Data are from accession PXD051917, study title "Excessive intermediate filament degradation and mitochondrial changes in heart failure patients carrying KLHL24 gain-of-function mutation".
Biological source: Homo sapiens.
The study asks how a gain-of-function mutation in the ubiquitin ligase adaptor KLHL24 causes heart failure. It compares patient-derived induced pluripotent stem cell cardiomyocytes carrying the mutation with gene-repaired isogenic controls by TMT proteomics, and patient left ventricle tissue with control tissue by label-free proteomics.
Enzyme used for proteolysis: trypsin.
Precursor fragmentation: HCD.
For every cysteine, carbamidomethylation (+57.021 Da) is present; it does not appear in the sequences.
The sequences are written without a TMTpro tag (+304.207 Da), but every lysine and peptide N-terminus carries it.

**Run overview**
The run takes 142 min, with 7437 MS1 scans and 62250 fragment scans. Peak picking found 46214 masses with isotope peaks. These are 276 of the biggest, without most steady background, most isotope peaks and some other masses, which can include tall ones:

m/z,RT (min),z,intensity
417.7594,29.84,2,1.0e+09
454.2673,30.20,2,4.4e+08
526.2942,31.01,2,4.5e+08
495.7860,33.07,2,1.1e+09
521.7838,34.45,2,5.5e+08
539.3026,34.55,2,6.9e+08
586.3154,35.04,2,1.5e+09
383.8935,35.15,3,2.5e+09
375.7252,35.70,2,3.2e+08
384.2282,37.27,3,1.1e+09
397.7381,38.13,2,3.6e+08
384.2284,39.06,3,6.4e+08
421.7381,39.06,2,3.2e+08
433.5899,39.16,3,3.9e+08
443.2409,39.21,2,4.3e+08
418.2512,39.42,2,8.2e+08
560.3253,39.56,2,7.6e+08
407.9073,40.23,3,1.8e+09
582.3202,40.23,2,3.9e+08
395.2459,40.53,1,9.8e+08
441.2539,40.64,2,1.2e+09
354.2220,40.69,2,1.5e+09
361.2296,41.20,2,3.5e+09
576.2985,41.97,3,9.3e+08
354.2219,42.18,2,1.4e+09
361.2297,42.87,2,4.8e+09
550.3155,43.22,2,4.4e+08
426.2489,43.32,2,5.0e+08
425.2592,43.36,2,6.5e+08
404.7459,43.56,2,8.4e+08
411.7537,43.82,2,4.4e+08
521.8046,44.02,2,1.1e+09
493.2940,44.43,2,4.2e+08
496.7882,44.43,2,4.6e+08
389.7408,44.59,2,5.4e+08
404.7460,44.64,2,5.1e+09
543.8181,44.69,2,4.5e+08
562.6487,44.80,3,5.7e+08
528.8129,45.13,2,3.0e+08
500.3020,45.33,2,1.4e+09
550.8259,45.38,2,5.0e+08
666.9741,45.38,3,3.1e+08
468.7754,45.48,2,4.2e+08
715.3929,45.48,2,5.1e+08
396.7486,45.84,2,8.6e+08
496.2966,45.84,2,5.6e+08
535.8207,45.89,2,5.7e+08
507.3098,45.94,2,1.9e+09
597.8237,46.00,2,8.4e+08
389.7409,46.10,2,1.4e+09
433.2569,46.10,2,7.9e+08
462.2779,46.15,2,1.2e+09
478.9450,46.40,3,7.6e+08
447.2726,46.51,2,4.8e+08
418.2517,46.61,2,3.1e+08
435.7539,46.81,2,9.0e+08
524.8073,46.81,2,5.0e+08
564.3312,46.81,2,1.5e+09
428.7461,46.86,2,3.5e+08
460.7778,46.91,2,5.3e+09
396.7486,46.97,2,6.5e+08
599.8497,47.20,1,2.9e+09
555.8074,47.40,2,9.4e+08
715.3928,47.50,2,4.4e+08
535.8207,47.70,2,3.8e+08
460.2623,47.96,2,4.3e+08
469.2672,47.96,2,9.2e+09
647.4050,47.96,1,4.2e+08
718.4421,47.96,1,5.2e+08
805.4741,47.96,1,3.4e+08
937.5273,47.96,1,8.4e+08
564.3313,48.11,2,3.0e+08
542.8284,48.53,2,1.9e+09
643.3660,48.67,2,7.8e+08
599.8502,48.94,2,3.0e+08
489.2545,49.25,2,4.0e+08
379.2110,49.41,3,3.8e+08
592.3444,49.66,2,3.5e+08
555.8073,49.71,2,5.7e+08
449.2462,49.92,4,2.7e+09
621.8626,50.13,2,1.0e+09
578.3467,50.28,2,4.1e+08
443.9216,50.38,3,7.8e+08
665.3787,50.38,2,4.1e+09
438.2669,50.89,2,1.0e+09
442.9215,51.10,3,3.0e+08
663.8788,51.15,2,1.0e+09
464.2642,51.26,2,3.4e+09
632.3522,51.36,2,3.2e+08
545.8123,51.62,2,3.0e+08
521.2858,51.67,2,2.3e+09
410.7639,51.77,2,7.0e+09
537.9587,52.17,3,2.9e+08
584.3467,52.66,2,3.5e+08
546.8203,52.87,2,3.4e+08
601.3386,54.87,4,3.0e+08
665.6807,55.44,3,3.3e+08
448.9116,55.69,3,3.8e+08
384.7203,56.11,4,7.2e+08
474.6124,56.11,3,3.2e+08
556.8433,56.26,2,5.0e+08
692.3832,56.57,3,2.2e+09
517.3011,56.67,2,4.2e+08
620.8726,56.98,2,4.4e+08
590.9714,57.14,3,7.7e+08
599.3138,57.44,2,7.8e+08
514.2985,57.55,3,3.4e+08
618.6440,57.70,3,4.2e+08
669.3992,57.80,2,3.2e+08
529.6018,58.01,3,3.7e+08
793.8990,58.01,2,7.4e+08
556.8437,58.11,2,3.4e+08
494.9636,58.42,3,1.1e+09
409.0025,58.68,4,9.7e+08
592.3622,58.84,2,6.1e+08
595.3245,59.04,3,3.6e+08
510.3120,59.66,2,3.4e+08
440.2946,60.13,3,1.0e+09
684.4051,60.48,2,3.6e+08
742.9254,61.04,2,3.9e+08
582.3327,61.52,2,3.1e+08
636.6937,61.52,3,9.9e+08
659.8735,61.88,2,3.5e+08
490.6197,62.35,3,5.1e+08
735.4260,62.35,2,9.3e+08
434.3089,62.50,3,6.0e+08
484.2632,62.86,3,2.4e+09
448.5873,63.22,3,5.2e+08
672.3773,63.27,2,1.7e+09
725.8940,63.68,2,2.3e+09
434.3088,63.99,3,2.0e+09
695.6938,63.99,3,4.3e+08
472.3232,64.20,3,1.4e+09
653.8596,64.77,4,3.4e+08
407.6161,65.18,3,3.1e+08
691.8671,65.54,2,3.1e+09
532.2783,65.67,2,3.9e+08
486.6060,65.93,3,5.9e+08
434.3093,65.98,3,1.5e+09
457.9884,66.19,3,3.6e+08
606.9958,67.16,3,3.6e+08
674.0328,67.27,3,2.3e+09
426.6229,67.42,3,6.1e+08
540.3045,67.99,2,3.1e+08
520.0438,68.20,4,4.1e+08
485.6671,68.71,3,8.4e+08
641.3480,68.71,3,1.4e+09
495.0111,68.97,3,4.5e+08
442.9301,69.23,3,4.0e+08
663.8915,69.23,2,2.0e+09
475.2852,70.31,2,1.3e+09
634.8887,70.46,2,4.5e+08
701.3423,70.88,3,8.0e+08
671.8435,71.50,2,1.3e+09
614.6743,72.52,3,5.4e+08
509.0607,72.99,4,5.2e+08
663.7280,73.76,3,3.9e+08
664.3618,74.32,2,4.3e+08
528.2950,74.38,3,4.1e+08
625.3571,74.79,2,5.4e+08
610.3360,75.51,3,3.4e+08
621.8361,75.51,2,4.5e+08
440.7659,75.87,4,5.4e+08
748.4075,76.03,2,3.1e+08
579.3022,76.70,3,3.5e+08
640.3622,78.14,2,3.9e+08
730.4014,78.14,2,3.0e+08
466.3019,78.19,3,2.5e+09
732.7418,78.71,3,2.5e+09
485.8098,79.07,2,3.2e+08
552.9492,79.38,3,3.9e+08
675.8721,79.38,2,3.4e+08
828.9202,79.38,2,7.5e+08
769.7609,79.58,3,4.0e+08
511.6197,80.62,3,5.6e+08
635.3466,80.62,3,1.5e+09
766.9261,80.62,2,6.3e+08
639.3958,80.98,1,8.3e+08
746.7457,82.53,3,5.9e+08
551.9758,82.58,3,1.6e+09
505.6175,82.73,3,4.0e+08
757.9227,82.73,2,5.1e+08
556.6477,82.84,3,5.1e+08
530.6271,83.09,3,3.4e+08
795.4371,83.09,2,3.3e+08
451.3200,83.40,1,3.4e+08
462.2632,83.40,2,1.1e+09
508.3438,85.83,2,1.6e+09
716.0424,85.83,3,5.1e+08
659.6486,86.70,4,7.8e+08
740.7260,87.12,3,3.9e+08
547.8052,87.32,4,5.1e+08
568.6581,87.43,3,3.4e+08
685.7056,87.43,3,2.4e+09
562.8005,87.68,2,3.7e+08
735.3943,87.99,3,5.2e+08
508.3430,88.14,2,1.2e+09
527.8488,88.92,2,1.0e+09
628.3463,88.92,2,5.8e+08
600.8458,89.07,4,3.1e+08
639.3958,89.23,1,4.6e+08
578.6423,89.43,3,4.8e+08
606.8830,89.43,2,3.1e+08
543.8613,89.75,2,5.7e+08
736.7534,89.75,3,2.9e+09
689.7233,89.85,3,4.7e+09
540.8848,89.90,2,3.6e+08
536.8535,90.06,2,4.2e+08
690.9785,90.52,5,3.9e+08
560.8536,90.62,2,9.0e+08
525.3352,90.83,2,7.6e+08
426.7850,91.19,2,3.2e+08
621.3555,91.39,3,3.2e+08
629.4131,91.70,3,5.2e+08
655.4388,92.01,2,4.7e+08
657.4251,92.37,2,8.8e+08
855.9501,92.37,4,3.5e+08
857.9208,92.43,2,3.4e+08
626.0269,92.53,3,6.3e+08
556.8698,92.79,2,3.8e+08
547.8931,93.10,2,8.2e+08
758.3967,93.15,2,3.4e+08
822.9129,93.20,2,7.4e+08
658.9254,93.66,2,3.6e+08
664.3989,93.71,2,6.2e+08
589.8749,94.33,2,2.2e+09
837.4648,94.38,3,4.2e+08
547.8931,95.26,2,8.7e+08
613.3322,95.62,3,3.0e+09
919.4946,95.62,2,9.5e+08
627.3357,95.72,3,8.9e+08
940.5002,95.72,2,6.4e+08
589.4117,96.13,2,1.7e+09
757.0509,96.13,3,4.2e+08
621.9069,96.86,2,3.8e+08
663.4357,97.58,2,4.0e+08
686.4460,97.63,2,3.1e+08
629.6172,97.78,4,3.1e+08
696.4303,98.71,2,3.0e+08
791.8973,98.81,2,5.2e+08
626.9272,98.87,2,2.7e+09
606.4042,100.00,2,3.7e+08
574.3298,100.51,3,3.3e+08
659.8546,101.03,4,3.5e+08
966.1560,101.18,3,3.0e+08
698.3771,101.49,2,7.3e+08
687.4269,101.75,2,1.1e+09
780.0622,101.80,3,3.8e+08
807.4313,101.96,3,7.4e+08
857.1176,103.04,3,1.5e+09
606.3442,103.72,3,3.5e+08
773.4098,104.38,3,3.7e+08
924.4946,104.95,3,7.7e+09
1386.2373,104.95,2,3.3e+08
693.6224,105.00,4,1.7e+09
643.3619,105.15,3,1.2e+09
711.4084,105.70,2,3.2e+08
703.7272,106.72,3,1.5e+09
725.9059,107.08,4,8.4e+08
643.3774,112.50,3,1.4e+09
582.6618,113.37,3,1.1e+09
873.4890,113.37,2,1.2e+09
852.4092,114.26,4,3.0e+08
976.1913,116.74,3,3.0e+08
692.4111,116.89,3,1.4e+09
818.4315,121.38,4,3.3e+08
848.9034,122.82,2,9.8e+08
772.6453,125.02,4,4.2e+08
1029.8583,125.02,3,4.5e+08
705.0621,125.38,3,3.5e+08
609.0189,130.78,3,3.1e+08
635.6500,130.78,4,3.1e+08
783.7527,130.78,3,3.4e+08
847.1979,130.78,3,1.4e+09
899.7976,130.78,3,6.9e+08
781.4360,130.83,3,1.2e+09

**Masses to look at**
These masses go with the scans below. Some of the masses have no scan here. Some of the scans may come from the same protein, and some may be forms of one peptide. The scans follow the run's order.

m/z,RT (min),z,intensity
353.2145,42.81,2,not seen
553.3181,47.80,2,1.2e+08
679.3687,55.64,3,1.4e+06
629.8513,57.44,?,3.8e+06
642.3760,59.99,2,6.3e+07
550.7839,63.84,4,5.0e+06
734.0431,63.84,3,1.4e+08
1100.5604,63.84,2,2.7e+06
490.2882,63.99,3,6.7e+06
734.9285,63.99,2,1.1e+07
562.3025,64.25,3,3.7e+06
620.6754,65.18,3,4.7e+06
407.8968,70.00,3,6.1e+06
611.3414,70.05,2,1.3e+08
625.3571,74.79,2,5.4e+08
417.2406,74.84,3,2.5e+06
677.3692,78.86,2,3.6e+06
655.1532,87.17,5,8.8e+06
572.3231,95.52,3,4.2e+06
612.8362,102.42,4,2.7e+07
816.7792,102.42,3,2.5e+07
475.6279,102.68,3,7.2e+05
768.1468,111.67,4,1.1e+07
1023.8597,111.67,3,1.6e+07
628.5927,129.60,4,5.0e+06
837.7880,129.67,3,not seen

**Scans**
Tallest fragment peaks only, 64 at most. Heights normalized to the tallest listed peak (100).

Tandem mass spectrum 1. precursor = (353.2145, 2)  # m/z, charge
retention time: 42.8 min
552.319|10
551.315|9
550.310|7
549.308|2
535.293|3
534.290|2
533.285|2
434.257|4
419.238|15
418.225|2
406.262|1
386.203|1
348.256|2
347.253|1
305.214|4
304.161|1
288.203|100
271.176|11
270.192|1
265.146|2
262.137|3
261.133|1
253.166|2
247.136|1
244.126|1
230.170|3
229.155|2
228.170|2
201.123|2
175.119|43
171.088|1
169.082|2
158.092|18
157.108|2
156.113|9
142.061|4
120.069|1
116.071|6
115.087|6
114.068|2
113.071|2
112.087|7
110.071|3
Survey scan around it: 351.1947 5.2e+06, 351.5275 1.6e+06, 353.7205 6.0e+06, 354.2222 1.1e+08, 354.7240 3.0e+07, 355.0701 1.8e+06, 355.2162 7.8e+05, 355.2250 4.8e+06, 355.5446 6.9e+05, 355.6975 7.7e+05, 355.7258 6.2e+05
Ions assigned: no ion series assigned
Candidate: no confident match

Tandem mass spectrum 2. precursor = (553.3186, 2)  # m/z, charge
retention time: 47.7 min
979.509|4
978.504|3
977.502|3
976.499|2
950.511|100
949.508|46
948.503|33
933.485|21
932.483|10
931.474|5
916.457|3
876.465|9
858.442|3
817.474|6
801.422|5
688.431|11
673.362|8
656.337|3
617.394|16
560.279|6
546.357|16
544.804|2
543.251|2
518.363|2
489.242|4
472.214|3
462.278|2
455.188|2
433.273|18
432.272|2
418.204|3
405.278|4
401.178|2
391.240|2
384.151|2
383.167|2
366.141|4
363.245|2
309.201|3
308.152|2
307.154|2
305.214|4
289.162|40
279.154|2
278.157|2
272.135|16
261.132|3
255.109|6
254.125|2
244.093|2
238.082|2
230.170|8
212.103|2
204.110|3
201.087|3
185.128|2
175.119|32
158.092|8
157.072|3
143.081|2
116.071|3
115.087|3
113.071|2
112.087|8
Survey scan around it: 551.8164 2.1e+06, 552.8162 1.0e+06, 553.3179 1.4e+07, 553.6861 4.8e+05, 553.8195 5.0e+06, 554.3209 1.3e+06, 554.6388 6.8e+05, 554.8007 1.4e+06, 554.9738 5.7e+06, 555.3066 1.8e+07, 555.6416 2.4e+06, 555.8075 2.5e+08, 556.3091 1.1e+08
Ions assigned: 289.162 y2, 175.119 y1, 433.273 b1, 617.394 b3, 272.135 y2-NH3, 546.357 b2, 688.431 b4, 112.087 R-NH3 immonium, 158.092 y1-NH3, 673.362 y6, 560.279 y5, 817.474 b5, 489.242 y4, 305.214 cleaved tag, 405.278 a1, 472.214 y4-NH3, 418.204 y3, 656.337 y6-NH3, 401.178 y3-NH3, 518.363 a2, 543.251 y5-NH3, 544.804 precursor-NH3^2
Candidate: QLAAENR
Assignment confidence: firm, 99%
Protein: Myosin-9 (MYH9, P35579)

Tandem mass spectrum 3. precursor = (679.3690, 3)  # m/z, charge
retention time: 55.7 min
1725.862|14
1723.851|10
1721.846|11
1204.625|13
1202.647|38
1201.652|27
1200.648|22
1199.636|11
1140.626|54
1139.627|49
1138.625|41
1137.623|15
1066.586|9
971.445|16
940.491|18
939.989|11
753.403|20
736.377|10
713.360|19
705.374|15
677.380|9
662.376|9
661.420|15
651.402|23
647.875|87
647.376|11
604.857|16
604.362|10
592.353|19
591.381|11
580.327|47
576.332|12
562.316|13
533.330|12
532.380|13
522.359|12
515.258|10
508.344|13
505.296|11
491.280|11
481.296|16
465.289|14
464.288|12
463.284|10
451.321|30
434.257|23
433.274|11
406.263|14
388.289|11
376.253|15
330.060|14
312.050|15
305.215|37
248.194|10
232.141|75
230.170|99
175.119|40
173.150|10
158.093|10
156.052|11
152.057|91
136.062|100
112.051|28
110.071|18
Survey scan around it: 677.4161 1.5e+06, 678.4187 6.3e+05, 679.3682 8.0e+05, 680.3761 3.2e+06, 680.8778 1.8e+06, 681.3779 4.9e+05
Ions assigned: 232.141 y2, 175.119 y1, 305.215 cleaved tag, 713.360 y7, 971.445 y9, 376.253 b1, 533.330 b5^2, 515.258 y5, 158.093 y1-NH3, 662.376 b7^2
Candidate: AAKADEEPTPADGR
Assignment confidence: good, 90%
Protein: Uncharacterized protein KIAA1143 (KIAA1143, Q96AT1)

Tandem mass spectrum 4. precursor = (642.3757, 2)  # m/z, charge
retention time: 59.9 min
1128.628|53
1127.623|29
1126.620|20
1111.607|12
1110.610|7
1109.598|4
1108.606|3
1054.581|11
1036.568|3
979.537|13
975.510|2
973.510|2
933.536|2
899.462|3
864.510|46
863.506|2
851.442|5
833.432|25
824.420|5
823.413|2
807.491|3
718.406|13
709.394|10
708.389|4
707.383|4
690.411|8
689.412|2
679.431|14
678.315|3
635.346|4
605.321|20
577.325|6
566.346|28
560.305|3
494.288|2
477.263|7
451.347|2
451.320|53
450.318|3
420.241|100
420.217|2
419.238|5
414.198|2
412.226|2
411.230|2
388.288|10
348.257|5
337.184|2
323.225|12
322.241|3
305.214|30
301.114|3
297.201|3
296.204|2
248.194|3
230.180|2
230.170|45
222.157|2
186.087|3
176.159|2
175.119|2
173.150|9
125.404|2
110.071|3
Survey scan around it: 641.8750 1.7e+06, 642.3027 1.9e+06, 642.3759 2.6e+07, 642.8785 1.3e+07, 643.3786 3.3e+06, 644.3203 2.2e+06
Ions assigned: 420.241 b1, 451.320 y1, 864.510 y6, 305.214 cleaved tag, 566.346 y2, 833.432 b6, 605.321 b4, 679.431 y3, 718.406 b5, 690.411 a5, 477.263 b2, 577.325 a4, 807.491 y5, 186.087 GGA internal
Candidate: DGGALDK
Assignment confidence: tentative, 60%

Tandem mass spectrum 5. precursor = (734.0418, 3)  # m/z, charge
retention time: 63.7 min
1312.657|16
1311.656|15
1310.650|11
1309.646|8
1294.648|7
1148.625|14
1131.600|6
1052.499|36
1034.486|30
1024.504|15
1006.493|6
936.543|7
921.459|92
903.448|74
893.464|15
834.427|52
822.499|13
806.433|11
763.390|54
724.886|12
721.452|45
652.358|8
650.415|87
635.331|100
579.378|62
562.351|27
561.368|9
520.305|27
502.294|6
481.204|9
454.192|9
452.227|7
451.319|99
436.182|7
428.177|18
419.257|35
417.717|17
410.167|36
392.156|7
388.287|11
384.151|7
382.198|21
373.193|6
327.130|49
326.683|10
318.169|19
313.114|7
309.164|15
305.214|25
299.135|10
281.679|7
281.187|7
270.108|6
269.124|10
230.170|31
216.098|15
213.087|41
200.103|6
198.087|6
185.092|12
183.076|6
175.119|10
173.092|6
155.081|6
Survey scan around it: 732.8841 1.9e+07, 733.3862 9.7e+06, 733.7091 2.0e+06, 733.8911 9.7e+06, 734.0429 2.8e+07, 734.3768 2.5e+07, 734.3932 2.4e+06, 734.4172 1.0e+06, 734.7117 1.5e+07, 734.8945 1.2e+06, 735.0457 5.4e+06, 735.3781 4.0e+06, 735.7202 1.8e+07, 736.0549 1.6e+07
Ions assigned: 635.331 b3, 451.319 y1, 921.459 b6, 650.415 y3, 903.448 b6-H2O, 579.378 y2, 763.390 b4, 834.427 b5, 327.130 PDN internal, 721.452 y4, 213.087 PD internal, 1052.499 b7, 419.257 b1, 1034.486 b7-H2O, 562.351 y2-NH3, 520.305 b2, 305.214 cleaved tag, 428.177 PDNT internal, 1024.504 a7, 893.464 a6, 216.098 NT internal, 1148.625 y8, 822.499 y5, 185.092 PD-CO internal, 806.433 a5, 561.368 y2-H2O, 936.543 y6, 281.679 y2-NH3^2, 1131.600 y8-NH3, 155.081 TA-H2O internal, 502.294 b2-H2O, 173.092 TA internal, 198.087 NT-H2O internal, 200.103 QA internal
Candidate: NTDQASMPDNTAAQK
Assignment confidence: firm, 99%
Protein: Myosin-9 (MYH9, P35579) (or a close relative)

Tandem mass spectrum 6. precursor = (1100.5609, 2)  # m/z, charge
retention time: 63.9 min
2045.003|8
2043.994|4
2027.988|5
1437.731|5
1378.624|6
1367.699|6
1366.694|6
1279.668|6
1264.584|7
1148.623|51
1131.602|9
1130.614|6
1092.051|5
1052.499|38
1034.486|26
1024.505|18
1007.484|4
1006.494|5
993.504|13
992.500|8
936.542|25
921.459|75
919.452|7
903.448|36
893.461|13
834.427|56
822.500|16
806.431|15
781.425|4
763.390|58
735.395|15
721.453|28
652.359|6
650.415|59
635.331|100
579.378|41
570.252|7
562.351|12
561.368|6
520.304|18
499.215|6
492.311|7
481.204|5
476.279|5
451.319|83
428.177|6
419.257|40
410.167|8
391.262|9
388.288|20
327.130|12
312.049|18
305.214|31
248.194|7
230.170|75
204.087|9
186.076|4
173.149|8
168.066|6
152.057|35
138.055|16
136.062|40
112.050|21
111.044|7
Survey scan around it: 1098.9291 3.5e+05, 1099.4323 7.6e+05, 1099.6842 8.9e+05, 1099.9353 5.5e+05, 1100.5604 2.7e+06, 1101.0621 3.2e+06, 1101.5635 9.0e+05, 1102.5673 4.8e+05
Same neutral mass as scan 5, at another charge and at about the same time. Recurring here: scan 5's b7, y1, y2, y3, y4, y5, y6 and y8.
Ions assigned: 635.331 b3, 451.319 y1, 921.459 b6, 650.415 y3, 763.390 b4, 834.427 b5, 1148.623 y8, 579.378 y2, 419.257 b1, 1052.499 b7, 903.448 b6-H2O, 305.214 cleaved tag, 721.453 y4, 1034.486 b7-H2O, 936.542 y6, 1024.505 a7, 520.304 b2, 822.500 y5, 806.431 a5, 735.395 a4, 893.461 a6, 327.130 PDN internal, 562.351 y2-NH3, 391.262 a1, 1131.602 y8-NH3, 570.252 PDNTAA internal, 1264.584 b9, 492.311 a2, 499.215 PDNTA internal, 1367.699 y10 13C, 561.368 y2-H2O, 428.177 PDNT internal, 1279.668 y9, 1378.624 b10, 1366.694 y10, 1130.614 y8-H2O, 1437.731 y11, 1092.051 precursor-NH3^2
Candidate: NTDQASMPDNTAAQK
Assignment confidence: firm, 99%
Protein: Myosin-9 (MYH9, P35579) (or a close relative)

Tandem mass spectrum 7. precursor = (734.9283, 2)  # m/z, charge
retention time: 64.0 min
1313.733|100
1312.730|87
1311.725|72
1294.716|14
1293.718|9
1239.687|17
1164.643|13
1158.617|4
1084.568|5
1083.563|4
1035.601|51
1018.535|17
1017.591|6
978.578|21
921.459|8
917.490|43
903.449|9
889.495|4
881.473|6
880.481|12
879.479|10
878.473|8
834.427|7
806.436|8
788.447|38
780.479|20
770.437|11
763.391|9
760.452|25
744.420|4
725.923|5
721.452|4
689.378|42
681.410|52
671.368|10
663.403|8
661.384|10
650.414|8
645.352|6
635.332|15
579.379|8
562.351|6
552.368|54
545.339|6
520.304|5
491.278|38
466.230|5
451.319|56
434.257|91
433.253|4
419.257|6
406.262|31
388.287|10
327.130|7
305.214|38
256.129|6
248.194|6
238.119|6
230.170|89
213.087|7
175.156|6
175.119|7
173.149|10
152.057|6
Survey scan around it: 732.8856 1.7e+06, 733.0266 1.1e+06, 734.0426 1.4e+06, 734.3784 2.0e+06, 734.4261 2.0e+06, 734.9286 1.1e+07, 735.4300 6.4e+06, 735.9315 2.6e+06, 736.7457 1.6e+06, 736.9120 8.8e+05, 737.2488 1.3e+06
Ions assigned: 434.257 b1, 451.319 y1, 552.368 y2, 681.410 y3, 1035.601 y7, 917.490 b6, 689.378 b4, 305.214 cleaved tag, 491.278 b2, 788.447 b5, 406.262 a1, 760.452 a5, 978.578 y6, 780.479 y4, 1018.535 b7, 770.437 b5-H2O, 671.368 b4-H2O, 661.384 a4, 663.403 y3-H2O, 256.129 GPT internal, 238.119 GPT-H2O internal, 1017.591 y7-H2O, 725.923 precursor-H2O^2, 889.495 a6
Candidate: EGPTVETK
Assignment confidence: firm, 99%
Protein: Uncharacterized protein KIAA1143 (KIAA1143, Q96AT1)
Another precursor seems to contribute: NTDQASMPDNTAAQK (3+), giving 520.304 b2, 579.379 y2, 635.332 b3, 650.414 y3, 721.452 y4, 763.391 b4, 834.427 b5, 921.459 b6

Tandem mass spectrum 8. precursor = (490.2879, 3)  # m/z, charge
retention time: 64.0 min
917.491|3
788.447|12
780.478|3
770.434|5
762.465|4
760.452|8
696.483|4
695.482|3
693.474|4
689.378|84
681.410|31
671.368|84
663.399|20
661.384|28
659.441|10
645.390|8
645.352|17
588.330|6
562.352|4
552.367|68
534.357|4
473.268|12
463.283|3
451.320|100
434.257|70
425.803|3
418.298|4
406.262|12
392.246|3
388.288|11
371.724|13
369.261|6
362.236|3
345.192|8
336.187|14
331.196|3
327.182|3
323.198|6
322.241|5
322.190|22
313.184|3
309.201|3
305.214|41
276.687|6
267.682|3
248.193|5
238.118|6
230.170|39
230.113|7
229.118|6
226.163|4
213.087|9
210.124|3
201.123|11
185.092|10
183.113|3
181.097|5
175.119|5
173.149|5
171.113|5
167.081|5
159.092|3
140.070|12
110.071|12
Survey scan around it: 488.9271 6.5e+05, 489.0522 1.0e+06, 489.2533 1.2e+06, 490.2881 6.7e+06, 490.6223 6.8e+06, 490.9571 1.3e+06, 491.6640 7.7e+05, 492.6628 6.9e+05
The same neutral mass as scan 7, in a different charge state and at about the same time. Recurring here: scan 7's b1, b4, b5, b6, y1, y2, y3 and y4.
Ions assigned: 451.320 y1, 671.368 b4-H2O, 689.378 b4, 434.257 b1, 552.367 y2, 305.214 cleaved tag, 681.410 y3, 661.384 a4, 663.399 y3-H2O, 406.262 a1, 788.447 b5, 473.268 b2-H2O, 201.123 TV internal, 760.452 a5, 229.118 VE internal, 276.687 y2^2, 588.330 b3, 770.434 b5-H2O, 534.357 y2-H2O, 226.163 y1^2, 762.465 y4-H2O, 780.478 y4, 463.283 a2, 183.113 TV-H2O internal, 917.491 b6, 267.682 y2-H2O^2
Candidate: EGPTVETK
Assignment confidence: firm, 99%
Protein: Uncharacterized protein KIAA1143 (KIAA1143, Q96AT1)

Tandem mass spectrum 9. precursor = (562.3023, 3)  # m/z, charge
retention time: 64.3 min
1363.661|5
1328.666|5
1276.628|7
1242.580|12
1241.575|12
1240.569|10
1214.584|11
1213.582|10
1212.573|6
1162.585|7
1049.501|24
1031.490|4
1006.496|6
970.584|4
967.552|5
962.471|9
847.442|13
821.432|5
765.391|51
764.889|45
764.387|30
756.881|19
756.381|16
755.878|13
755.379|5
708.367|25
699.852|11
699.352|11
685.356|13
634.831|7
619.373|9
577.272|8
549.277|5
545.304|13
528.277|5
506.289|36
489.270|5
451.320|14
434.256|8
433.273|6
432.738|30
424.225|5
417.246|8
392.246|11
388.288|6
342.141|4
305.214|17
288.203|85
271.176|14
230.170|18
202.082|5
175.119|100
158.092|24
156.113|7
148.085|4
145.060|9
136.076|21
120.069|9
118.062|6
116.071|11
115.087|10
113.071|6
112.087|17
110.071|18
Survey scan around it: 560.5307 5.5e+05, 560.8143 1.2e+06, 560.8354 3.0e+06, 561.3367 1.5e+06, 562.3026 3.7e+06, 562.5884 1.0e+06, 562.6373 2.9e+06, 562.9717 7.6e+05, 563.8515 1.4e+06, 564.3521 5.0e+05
Ions assigned: 175.119 y1, 288.203 y2, 506.289 b2, 432.738 y6^2, 708.367 y5, 1049.501 y8-NH3, 158.092 y1-NH3, 136.076 Y immonium, 112.087 R-NH3 immonium, 305.214 cleaved tag, 271.176 y2-NH3, 545.304 y4, 847.442 y6-NH3, 699.852 b9^2 13C, 392.246 b1, 699.352 b9^2, 619.373 b3, 962.471 y7-NH3, 577.272 RYQE internal, 417.246 y3, 1276.628 y10-NH3, 1162.585 y9-NH3, 634.831 b8^2, 424.225 y6-NH3^2, 821.432 b5, 528.277 y4-NH3, 489.270 b6^2
Candidate: SNLSDRYQELR
Assignment confidence: firm, 99%
Protein: Vacuolar protein sorting-associated protein 37C (VPS37C, A5D8V6)

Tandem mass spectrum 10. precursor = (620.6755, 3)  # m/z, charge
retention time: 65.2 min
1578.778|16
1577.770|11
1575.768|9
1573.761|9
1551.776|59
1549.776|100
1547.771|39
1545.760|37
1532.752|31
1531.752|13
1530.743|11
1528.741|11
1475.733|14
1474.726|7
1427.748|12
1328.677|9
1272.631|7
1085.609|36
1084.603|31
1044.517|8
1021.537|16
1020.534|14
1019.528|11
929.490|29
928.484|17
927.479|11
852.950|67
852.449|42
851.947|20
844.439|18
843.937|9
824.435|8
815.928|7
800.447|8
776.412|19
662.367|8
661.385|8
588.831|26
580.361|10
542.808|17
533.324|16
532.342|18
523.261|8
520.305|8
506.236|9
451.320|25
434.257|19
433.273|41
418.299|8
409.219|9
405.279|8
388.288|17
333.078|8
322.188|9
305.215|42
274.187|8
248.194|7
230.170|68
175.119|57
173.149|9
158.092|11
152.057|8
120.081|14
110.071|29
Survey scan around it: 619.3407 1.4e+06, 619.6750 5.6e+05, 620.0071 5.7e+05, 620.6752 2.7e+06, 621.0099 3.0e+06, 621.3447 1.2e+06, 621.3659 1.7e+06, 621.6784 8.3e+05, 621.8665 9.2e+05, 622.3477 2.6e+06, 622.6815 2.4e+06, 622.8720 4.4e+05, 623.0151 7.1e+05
Ions assigned: 175.119 y1, 305.215 cleaved tag, 433.273 b1, 1085.609 y6 13C, 1084.603 y6, 776.412 b4, 532.342 b2, 542.808 y6^2, 120.081 F immonium, 1427.748 y9, 158.092 y1-NH3, 1328.677 y8, 506.236 y4-NH3, 409.219 y3, 322.188 y2, 523.261 y4, 405.279 a1, 661.385 b3
Candidate: QVEDEKNSFR
Assignment confidence: firm, 99%
Protein: Myosin-9 (MYH9, P35579)

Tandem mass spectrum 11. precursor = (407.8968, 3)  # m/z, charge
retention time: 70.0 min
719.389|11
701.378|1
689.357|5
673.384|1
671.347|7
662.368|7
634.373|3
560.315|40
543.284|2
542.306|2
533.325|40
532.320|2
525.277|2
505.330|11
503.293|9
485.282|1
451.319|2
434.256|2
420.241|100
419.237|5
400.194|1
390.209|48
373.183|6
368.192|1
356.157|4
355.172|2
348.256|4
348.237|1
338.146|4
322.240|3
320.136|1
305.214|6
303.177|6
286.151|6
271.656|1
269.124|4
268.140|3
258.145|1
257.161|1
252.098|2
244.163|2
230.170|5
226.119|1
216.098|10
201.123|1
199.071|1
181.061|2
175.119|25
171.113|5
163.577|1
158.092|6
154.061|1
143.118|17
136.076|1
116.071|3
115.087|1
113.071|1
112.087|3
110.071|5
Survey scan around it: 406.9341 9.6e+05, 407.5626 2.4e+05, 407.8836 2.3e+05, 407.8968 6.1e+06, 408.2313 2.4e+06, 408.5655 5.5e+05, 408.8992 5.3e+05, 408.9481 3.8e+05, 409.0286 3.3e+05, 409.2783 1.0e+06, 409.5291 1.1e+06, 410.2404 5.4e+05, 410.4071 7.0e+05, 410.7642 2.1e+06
Ions assigned: 420.241 b1, 390.209 y3, 560.315 y5, 533.325 b2, 175.119 y1, 143.118 GL-CO internal, 719.389 b4, 505.330 a2, 216.098 SQ internal, 503.293 y4, 671.347 y6-H2O, 662.368 b3, 303.177 y2, 286.151 y2-NH3, 305.214 cleaved tag, 158.092 y1-NH3, 373.183 y3-NH3, 689.357 y6, 171.113 GL internal, 112.087 R-NH3 immonium, 634.373 a3, 542.306 y5-H2O, 543.284 y5-NH3, 701.378 b4-H2O, 258.145 GLS internal, 485.282 y4-H2O, 271.656 y5-H2O^2, 201.123 LS internal
Candidate: DLEGLSQR
Assignment confidence: firm, 99%
Protein: Myosin-9 (MYH9, P35579)

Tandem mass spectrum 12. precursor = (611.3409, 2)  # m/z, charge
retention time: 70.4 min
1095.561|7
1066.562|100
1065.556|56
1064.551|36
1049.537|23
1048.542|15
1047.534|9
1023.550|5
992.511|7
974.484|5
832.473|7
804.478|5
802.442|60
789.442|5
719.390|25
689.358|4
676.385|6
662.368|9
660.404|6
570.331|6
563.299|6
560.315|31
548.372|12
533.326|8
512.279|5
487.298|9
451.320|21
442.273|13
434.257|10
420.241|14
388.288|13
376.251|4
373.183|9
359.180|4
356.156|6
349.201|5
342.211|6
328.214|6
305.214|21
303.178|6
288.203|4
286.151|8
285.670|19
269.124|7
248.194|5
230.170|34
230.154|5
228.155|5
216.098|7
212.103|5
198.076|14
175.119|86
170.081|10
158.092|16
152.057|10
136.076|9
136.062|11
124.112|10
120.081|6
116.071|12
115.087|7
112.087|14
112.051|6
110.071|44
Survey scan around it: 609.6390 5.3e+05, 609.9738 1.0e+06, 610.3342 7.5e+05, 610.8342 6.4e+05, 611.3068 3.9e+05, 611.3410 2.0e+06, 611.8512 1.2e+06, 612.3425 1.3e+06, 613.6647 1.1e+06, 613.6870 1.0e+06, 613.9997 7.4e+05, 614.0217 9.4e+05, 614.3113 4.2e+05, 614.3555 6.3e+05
Same neutral mass as scan 11, in a different charge state and at about the same time. Recurring here: that scan's b1, b2, b3, b4, y1, y2, y5 and y6.
Ions assigned: 175.119 y1, 802.442 y7, 560.315 y5, 719.390 b4, 305.214 cleaved tag, 158.092 y1-NH3, 420.241 b1, 112.087 R-NH3 immonium, 662.368 b3, 373.183 y3-NH3, 533.326 b2, 286.151 y2-NH3, 832.473 b5, 303.178 y2, 804.478 a5, 689.358 y6
Candidate: DLEGLSQR
Assignment confidence: firm, 99%
Protein: Myosin-9 (MYH9, P35579)

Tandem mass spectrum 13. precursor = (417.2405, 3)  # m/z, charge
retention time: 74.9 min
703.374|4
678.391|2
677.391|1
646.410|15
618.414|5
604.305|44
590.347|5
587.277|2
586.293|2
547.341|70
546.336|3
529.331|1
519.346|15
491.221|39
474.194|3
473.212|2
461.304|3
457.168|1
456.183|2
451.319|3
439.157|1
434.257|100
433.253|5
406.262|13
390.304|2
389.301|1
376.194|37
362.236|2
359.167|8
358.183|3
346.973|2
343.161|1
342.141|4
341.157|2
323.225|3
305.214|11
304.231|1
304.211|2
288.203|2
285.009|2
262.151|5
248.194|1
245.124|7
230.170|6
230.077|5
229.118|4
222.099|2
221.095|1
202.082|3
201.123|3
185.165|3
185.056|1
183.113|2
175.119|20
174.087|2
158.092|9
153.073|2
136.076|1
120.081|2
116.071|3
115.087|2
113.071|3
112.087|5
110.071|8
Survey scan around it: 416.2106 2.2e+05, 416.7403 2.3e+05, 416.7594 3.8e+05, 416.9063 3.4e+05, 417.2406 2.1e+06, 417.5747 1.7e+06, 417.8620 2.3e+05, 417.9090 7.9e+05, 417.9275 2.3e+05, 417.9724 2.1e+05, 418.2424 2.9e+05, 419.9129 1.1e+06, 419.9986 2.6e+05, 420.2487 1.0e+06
Ions assigned: 434.257 b1, 547.341 b2, 604.305 y5, 491.221 y4, 376.194 y3, 175.119 y1, 519.346 a2, 646.410 b3, 406.262 a1, 305.214 cleaved tag, 158.092 y1-NH3, 359.167 y3-NH3, 245.124 y2-NH3, 262.151 y2, 618.414 a3, 112.087 R-NH3 immonium, 230.077 DN internal, 703.374 y6, 229.118 LD internal, 474.194 y4-NH3, 202.082 NS internal, 201.123 LD-CO internal, 358.183 y3-H2O, 587.277 y5-NH3, 174.087 NS-CO internal, 586.293 y5-H2O, 473.212 y4-H2O, 529.331 b2-H2O, 343.161 LDN internal
Candidate: ELVLDNSR
Assignment confidence: firm, 99%
Protein: Acidic leucine-rich nuclear phosphoprotein 32 family member A (ANP32A, P39687)

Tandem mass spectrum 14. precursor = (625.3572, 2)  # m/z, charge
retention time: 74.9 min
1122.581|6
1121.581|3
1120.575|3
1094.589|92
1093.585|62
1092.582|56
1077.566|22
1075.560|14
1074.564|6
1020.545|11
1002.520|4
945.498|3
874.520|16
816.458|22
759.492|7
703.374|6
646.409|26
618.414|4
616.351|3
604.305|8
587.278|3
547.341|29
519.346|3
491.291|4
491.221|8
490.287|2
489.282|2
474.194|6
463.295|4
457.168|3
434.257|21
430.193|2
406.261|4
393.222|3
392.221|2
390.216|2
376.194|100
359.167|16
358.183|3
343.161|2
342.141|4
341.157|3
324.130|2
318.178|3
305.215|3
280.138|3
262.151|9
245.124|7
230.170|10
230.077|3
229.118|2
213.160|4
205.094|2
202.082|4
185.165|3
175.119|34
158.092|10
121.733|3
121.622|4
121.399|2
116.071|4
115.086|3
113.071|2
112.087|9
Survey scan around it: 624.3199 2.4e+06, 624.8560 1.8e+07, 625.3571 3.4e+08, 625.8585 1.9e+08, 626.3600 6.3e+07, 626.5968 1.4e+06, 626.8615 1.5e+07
The same neutral mass as scan 13, in a different charge state and at about the same time. Shared peaks include that scan's b2, b3, y1, y2, y3, y4, y5 and y6.
Ions assigned: 376.194 y3, 175.119 y1, 547.341 b2, 646.409 b3, 816.458 y7, 434.257 b1, 359.167 y3-NH3, 874.520 b5, 158.092 y1-NH3, 112.087 R-NH3 immonium, 262.151 y2, 491.221 y4, 604.305 y5, 245.124 y2-NH3, 759.492 b4, 474.194 y4-NH3, 703.374 y6, 213.160 LV internal, 618.414 a3, 202.082 NS internal, 406.261 a1, 358.183 y3-H2O, 587.278 y5-NH3, 185.165 LV-CO internal, 519.346 a2, 305.215 cleaved tag, 230.077 DN internal, 616.351 precursor-H2O^2, 343.161 LDN internal, 430.193 LDNS internal, 229.118 LD internal
Candidate: ELVLDNSR
Assignment confidence: firm, 99%
Protein: Acidic leucine-rich nuclear phosphoprotein 32 family member A (ANP32A, P39687)

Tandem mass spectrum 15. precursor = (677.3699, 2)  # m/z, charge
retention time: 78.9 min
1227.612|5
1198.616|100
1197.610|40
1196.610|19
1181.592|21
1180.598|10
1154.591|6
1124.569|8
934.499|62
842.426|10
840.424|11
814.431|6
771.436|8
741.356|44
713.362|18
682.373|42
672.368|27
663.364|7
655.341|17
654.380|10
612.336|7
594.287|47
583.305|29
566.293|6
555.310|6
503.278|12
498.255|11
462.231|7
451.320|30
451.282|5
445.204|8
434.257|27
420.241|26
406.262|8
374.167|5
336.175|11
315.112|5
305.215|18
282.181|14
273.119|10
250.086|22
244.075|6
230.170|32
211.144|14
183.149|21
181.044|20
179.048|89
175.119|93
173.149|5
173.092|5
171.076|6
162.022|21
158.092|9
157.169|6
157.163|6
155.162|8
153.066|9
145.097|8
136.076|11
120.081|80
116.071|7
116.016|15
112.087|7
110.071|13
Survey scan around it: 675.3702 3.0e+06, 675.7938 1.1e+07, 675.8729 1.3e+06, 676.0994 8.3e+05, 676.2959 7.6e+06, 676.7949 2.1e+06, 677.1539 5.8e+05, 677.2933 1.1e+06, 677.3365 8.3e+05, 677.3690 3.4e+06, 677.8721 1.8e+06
Ions assigned: 175.119 y1, 934.499 y8, 682.373 b3, 583.305 b2, 672.368 y6, 420.241 b1, 305.215 cleaved tag, 655.341 y6-NH3, 282.181 PIA internal, 498.255 PIATD internal, 136.076 Y immonium, 273.119 y2-NH3, 654.380 a3, 158.092 y1-NH3, 771.436 y7, 445.204 y4-NH3, 462.231 y4, 112.087 R-NH3 immonium, 555.310 a2, 374.167 y3-NH3
Candidate: DYVPIATDR
Assignment confidence: firm, 99%
Protein: G protein-activated inward rectifier potassium channel 4 (KCNJ5, P48544)

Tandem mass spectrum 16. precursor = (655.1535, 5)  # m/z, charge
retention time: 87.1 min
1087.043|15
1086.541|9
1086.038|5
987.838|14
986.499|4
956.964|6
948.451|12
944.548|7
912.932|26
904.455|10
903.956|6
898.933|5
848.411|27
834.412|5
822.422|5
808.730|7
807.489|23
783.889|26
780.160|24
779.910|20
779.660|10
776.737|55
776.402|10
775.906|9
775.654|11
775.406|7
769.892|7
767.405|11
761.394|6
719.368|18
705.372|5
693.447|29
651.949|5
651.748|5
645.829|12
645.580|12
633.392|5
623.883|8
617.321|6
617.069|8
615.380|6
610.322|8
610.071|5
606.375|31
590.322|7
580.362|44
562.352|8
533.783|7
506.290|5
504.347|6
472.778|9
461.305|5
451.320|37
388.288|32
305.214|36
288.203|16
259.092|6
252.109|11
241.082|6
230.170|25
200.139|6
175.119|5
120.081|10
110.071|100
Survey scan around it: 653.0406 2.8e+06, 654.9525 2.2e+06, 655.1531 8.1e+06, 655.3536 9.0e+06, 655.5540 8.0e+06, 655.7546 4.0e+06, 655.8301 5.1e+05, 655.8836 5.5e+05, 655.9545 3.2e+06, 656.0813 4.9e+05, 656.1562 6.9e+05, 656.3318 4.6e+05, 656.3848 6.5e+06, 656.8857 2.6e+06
Ions assigned: 110.071 H immonium, 776.737 b14^3, 580.362 y2, 451.320 y1, 305.214 cleaved tag, 693.447 y3, 848.411 b11^2, 912.932 b12^2, 783.889 b10^2, 807.489 y4, 719.368 b9^2, 948.451 b13^2, 252.109 HN internal, 120.081 F immonium, 472.778 y5^2, 562.352 y2-H2O, 590.322 b7^2, 533.783 b6^2, 944.548 y5, 504.347 AK internal, 241.082 EE-H2O internal, 615.380 EAK-H2O internal, 259.092 EE internal, 651.949 precursor-NH3^5 13C, 651.748 precursor-NH3^5, 633.392 EAK internal, 506.290 b2, 822.422 b15^3
Candidate: NSFREQLEEEEEAKHNLEK
Assignment confidence: firm, 99%
Protein: Myosin-9 (MYH9, P35579)

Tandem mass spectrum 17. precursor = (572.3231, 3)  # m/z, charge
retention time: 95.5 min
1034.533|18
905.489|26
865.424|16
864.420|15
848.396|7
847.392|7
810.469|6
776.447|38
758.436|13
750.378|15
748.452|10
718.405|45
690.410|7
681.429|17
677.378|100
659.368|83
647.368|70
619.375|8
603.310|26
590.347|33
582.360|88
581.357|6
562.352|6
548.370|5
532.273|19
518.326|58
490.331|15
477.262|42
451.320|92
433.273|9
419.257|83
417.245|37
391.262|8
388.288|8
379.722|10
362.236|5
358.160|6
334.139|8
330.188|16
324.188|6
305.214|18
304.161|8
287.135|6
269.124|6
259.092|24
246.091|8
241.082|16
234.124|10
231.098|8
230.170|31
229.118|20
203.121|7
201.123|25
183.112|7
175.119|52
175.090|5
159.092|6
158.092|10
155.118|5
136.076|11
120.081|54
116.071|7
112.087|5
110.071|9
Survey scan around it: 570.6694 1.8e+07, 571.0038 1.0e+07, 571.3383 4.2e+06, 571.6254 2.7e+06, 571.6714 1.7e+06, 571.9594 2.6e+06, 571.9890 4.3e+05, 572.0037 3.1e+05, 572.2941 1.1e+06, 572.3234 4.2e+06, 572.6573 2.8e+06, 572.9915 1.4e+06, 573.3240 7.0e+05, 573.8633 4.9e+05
Ions assigned: 677.378 b4, 451.320 y1, 582.360 y2, 659.368 b4-H2O, 477.262 b2, 776.447 b5, 590.347 b3, 905.489 b6, 1034.533 b7, 305.214 cleaved tag, 681.429 y3, 758.436 b5-H2O, 748.452 a5, 358.160 VEE internal, 562.352 a3, 810.469 y4, 362.236 b1
Candidate: GDLSVEEVMK
Assignment confidence: firm, 99%
Protein: Uncharacterized protein KIAA1143 (KIAA1143, Q96AT1)
Another precursor seems to contribute: NVEAMNFADIER (3+), giving 175.119 y1, 304.161 y2, 417.245 y3, 518.326 b2, 532.273 y4, 603.310 y5, 647.368 b3, 718.405 b4, 750.378 y6, 864.420 y7

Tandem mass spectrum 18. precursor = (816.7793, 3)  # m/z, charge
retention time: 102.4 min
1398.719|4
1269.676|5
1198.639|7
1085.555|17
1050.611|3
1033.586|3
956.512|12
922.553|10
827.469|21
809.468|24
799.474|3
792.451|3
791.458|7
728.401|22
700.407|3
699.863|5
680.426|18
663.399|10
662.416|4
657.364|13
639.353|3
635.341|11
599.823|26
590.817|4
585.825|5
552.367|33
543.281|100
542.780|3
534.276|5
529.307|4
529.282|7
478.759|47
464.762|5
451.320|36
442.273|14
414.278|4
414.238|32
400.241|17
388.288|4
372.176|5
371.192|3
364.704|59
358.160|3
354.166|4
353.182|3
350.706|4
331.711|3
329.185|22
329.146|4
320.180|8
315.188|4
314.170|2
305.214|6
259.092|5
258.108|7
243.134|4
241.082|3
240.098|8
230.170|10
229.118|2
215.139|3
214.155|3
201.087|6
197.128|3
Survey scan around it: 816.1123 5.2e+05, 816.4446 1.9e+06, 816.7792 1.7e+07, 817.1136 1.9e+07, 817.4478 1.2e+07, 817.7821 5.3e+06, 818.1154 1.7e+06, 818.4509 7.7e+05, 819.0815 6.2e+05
Ions assigned: 543.281 b7^2, 364.704 b4^2, 478.759 b6^2, 451.320 y1, 552.367 y2, 414.238 b5^2, 599.823 b8^2, 809.468 y4, 329.185 b3^2, 728.401 b4, 827.469 b5, 680.426 y3, 1085.555 b7, 442.273 b1, 657.364 b3, 956.512 b6, 635.341 b9^2, 922.553 y5, 663.399 y3-NH3, 320.180 b3-H2O^2, 240.098 EQ-H2O internal, 1198.639 b8, 791.458 y4-H2O, 258.108 EQ internal, 201.087 AE internal, 305.214 cleaved tag, 534.276 b7-H2O^2, 699.863 b10^2, 259.092 EE internal, 372.176 EEL internal, 1269.676 b9, 329.146 AEQ internal, 354.166 EEL-H2O internal, 243.134 EL internal, 662.416 y3-H2O, 529.307 b2, 1398.719 b10, 590.817 b8-H2O^2, 414.278 a1, 353.182 EQL-H2O internal, 799.474 a5, 358.160 VEE internal, 639.353 b3-H2O, 1050.611 y6, 1033.586 y6-NH3, 331.711 y3-H2O^2, 700.407 a4, 215.139 EL-CO internal, 241.082 EE-H2O internal, 371.192 EQL internal, 314.170 ELA internal, 229.118 VE internal
Candidate: HSQAVEELAEQLEQTK
Assignment confidence: firm, 99%
Protein: Myosin-9 (MYH9, P35579)

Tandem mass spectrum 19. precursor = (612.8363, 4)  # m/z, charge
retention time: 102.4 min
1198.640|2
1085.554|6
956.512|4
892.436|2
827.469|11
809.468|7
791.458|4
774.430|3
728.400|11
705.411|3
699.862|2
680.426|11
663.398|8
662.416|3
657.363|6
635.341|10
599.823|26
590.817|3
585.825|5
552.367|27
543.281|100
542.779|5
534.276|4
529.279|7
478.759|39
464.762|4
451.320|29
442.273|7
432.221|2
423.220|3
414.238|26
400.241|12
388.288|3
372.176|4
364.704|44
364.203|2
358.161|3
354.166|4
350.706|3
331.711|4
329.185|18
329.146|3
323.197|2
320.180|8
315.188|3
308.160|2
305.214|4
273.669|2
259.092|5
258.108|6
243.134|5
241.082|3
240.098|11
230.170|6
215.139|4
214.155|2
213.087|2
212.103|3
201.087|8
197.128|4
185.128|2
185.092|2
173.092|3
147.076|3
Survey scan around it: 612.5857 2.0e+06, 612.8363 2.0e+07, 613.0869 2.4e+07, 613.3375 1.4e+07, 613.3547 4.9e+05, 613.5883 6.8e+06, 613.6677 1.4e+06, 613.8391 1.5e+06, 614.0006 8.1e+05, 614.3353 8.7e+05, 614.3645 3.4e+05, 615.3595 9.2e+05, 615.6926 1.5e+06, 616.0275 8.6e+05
Same neutral mass as scan 18, in a different charge state and at about the same time. The peaks in common include scan 18's b8, b8^2, b9^2, b10^2, y1, y2, y3 and y4.
Ions assigned: 543.281 b7^2, 364.704 b4^2, 478.759 b6^2, 451.320 y1, 552.367 y2, 414.238 b5^2, 599.823 b8^2, 329.185 b3^2, 827.469 b5, 680.426 y3, 728.400 b4, 240.098 EQ-H2O internal, 635.341 b9^2, 201.087 AE internal, 320.180 b3-H2O^2, 663.398 y3-NH3, 809.468 y4, 442.273 b1, 657.363 b3, 258.108 EQ internal, 1085.554 b7, 243.134 EL internal, 259.092 EE internal, 305.214 cleaved tag, 956.512 b6, 534.276 b7-H2O^2, 791.458 y4-H2O, 215.139 EL-CO internal, 331.711 y3-H2O^2, 354.166 EEL-H2O internal, 372.176 EEL internal, 662.416 y3-H2O, 590.817 b8-H2O^2, 358.161 VEE internal, 173.092 AE-CO internal, 241.082 EE-H2O internal, 329.146 AEQ internal, 699.862 b10^2, 185.128 LA internal, 1198.640 b8
Candidate: HSQAVEELAEQLEQTK
Assignment confidence: firm, 99%
Protein: Myosin-9 (MYH9, P35579)

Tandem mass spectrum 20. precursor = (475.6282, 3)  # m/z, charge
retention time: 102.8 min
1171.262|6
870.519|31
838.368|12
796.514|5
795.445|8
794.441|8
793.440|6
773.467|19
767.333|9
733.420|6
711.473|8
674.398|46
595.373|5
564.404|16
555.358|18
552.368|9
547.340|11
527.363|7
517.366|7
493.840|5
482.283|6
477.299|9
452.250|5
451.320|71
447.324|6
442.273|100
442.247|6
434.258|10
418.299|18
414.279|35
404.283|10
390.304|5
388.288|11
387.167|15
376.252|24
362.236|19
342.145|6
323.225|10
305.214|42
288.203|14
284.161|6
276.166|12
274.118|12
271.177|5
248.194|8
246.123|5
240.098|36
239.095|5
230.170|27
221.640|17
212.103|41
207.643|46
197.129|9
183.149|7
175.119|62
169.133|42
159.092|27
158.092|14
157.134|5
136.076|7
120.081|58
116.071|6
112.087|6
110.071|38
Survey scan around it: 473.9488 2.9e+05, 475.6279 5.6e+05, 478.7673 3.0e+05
Ions assigned: 442.273 b1, 175.119 y1, 674.398 y5, 305.214 cleaved tag, 110.071 H immonium, 414.279 a1, 870.519 y7, 159.092 W immonium, 773.467 y6, 555.358 b2, 221.640 b1^2, 288.203 y2, 158.092 y1-NH3, 527.363 a2, 284.161 PVS internal, 112.087 R-NH3 immonium, 271.177 y2-NH3
Candidate: HIPVSWLIR
Assignment confidence: firm, 99%
Protein: N-acylethanolamine-hydrolyzing acid amidase (NAAA, Q02083)

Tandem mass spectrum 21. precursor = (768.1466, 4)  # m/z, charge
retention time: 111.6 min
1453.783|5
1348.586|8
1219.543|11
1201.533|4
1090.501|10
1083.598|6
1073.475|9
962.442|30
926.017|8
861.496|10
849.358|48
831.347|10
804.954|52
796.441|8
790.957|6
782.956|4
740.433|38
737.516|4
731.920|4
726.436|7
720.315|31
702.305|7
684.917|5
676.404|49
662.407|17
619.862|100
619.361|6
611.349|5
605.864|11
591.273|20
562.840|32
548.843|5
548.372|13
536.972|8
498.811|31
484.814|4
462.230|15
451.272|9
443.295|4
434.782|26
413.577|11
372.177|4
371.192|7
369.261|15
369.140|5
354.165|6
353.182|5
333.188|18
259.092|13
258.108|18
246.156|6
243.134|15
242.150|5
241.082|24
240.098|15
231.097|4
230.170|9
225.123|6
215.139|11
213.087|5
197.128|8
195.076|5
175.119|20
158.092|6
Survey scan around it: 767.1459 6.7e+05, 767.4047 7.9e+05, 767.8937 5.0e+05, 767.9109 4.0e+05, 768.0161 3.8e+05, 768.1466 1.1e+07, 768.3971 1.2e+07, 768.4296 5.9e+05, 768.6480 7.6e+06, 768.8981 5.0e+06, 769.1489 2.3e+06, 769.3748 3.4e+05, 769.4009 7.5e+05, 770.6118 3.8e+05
Ions assigned: 619.862 b5^2, 804.954 b8^2, 676.404 b6^2, 849.358 y7, 740.433 b7^2, 562.840 b4^2, 720.315 y6, 498.811 b3^2, 962.442 y8, 434.782 b2^2, 241.082 EE-H2O internal, 175.119 y1, 591.273 y5, 258.108 QE internal, 333.188 y3, 462.230 y4, 243.134 EL internal, 369.261 b1^2, 240.098 QE-H2O internal, 259.092 EE internal, 215.139 EL-CO internal, 1219.543 y10, 831.347 y7-H2O, 861.496 b9^2, 1090.501 y9, 1073.475 y9-NH3, 926.017 b10^2, 1348.586 y11, 796.441 b8-NH3^2, 371.192 IQE internal, 702.305 y6-H2O, 246.156 y2, 354.165 ELE-H2O internal, 158.092 y1-NH3, 225.123 EL-H2O internal, 242.150 IQ internal, 353.182 IQE-H2O internal, 611.349 b5-NH3^2, 372.177 ELE internal, 231.097 EE-CO internal, 731.920 b7-NH3^2, 737.516 b1, 1201.533 y10-H2O
Candidate: KMQQNIQELEEQLEEEESAR
Assignment confidence: firm, 99%
Protein: Myosin-9 (MYH9, P35579)

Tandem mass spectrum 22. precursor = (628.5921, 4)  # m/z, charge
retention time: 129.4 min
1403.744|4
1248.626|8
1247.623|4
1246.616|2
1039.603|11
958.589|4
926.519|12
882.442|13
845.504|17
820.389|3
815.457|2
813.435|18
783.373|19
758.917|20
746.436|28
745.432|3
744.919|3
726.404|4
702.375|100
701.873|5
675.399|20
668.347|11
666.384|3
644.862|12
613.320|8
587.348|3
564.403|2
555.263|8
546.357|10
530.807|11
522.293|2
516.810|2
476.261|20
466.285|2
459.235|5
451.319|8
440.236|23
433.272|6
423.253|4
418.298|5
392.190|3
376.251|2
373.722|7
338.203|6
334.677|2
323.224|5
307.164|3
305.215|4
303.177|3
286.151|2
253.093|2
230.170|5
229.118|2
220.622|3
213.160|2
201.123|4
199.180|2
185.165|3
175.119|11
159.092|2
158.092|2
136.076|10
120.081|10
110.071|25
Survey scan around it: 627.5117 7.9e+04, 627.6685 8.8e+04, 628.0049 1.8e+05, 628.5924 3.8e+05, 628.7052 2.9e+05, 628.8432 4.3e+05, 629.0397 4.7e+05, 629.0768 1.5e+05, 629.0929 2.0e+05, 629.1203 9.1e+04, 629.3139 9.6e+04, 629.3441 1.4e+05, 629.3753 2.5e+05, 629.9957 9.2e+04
Ions assigned: 702.375 b9^2, 110.071 H immonium, 440.236 y3, 758.917 b10^2, 783.373 y6, 882.442 y7, 644.862 b8^2, 175.119 y1, 530.807 b6^2, 668.347 y5, 555.263 y4, 305.215 cleaved tag, 1403.744 b9, 201.123 LD-CO internal, 587.348 b7^2, 303.177 y2, 185.165 LV-CO internal, 220.622 y3^2, 392.190 y6^2, 286.151 y2-NH3, 158.092 y1-NH3, 466.285 b5^2, 334.677 y5^2, 213.160 LV internal, 229.118 LD internal, 815.457 b11^2, 522.293 b6-NH3^2, 253.093 DH internal
Candidate: TRLQQELDDLLVDLDHQR
Assignment confidence: firm, 99%
Protein: Myosin-9 (MYH9, P35579)
Another precursor seems to contribute: AGIEAVLLSLHPGFR (3+), giving 433.272 b2, 476.261 y4, 546.357 b3, 613.320 y5, 675.399 b4, 726.404 y6, 746.436 b5, 813.435 y7, 845.504 b6, 926.519 y8, 958.589 b7, 1039.603 y9

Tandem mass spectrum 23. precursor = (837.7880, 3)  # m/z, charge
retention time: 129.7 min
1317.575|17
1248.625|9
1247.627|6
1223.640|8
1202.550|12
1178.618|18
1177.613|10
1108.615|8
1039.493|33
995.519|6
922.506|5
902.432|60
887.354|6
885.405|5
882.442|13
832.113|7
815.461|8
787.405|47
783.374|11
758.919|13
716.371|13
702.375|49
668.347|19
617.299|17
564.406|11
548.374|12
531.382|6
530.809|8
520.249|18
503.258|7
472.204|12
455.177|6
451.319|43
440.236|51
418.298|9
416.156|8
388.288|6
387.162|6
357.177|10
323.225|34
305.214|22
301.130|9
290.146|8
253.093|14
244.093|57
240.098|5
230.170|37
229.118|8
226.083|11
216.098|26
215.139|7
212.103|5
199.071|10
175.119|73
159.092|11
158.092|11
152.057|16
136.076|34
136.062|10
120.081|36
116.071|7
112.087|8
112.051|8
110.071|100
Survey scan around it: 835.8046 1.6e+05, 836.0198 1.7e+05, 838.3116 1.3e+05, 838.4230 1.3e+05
Same neutral mass as scan 22, in a different charge state and at about the same time. The peaks in common include scan 22's b9^2, b10^2, b11^2, y1, y3, y5, y6 and y7.
Ions assigned: 110.071 H immonium, 175.119 y1, 440.236 y3, 702.375 b9^2, 305.214 cleaved tag, 668.347 y5, 882.442 y7, 758.919 b10^2, 158.092 y1-NH3, 783.374 y6, 530.809 b6^2, 112.087 R-NH3 immonium, 815.461 b11^2, 1108.615 y9, 1223.640 y10, 832.113 precursor-NH3^3, 995.519 y8, 922.506 b13^2
Candidate: TRLQQELDDLLVDLDHQR
Assignment confidence: firm, 99%
Protein: Myosin-9 (MYH9, P35579)

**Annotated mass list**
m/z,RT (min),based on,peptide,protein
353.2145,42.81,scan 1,unknown,-
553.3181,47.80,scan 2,QLAAENR,MYH9
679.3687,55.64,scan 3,AAKADEEPTPADGR,KIAA1143
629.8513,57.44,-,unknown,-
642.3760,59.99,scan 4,DGGALDK (uncertain),-
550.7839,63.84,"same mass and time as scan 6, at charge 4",NTDQASMPDNTAAQK,MYH9 (or a close relative)
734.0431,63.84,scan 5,NTDQASMPDNTAAQK,MYH9 (or a close relative)
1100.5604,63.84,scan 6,NTDQASMPDNTAAQK,MYH9 (or a close relative)
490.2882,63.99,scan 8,EGPTVETK,KIAA1143
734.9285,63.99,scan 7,EGPTVETK,KIAA1143
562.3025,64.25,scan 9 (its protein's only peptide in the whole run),SNLSDRYQELR,VPS37C (rests on one peptide)
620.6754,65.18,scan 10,QVEDEKNSFR,MYH9
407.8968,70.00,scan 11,DLEGLSQR,MYH9
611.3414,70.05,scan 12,DLEGLSQR,MYH9
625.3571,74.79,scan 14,ELVLDNSR,ANP32A
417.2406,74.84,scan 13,ELVLDNSR,ANP32A
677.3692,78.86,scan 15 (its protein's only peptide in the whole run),DYVPIATDR,KCNJ5 (rests on one peptide)
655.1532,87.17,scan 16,NSFREQLEEEEEAKHNLEK,MYH9
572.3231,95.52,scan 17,GDLSVEEVMK,KIAA1143
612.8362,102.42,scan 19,HSQAVEELAEQLEQTK,MYH9
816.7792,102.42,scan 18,HSQAVEELAEQLEQTK,MYH9
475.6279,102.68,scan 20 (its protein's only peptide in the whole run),HIPVSWLIR,NAAA (rests on one peptide)
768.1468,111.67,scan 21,KMQQNIQELEEQLEEEESAR,MYH9
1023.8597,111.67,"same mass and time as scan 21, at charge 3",KMQQNIQELEEQLEEEESAR,MYH9
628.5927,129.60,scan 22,TRLQQELDDLLVDLDHQR,MYH9
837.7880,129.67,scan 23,TRLQQELDDLLVDLDHQR,MYH9

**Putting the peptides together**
- Scans 2, 5, 6, 10, 11, 12, 16, 18, 19, 21, 22 and 23: 8 peptides of Myosin-9 (MYH9, P35579). These scans cover residues 359-373, 861-867, 940-959, 1194-1209, 1333-1357, 1393-1400 and 1416-1433 of its 1960 residues. 1 of the peptides could also come from a close relative.
- Scans 3, 7, 8 and 17: 3 peptides of Uncharacterized protein KIAA1143 (KIAA1143, Q96AT1). These scans cover residues 29-36, 65-74 and 81-94 of its 154 residues.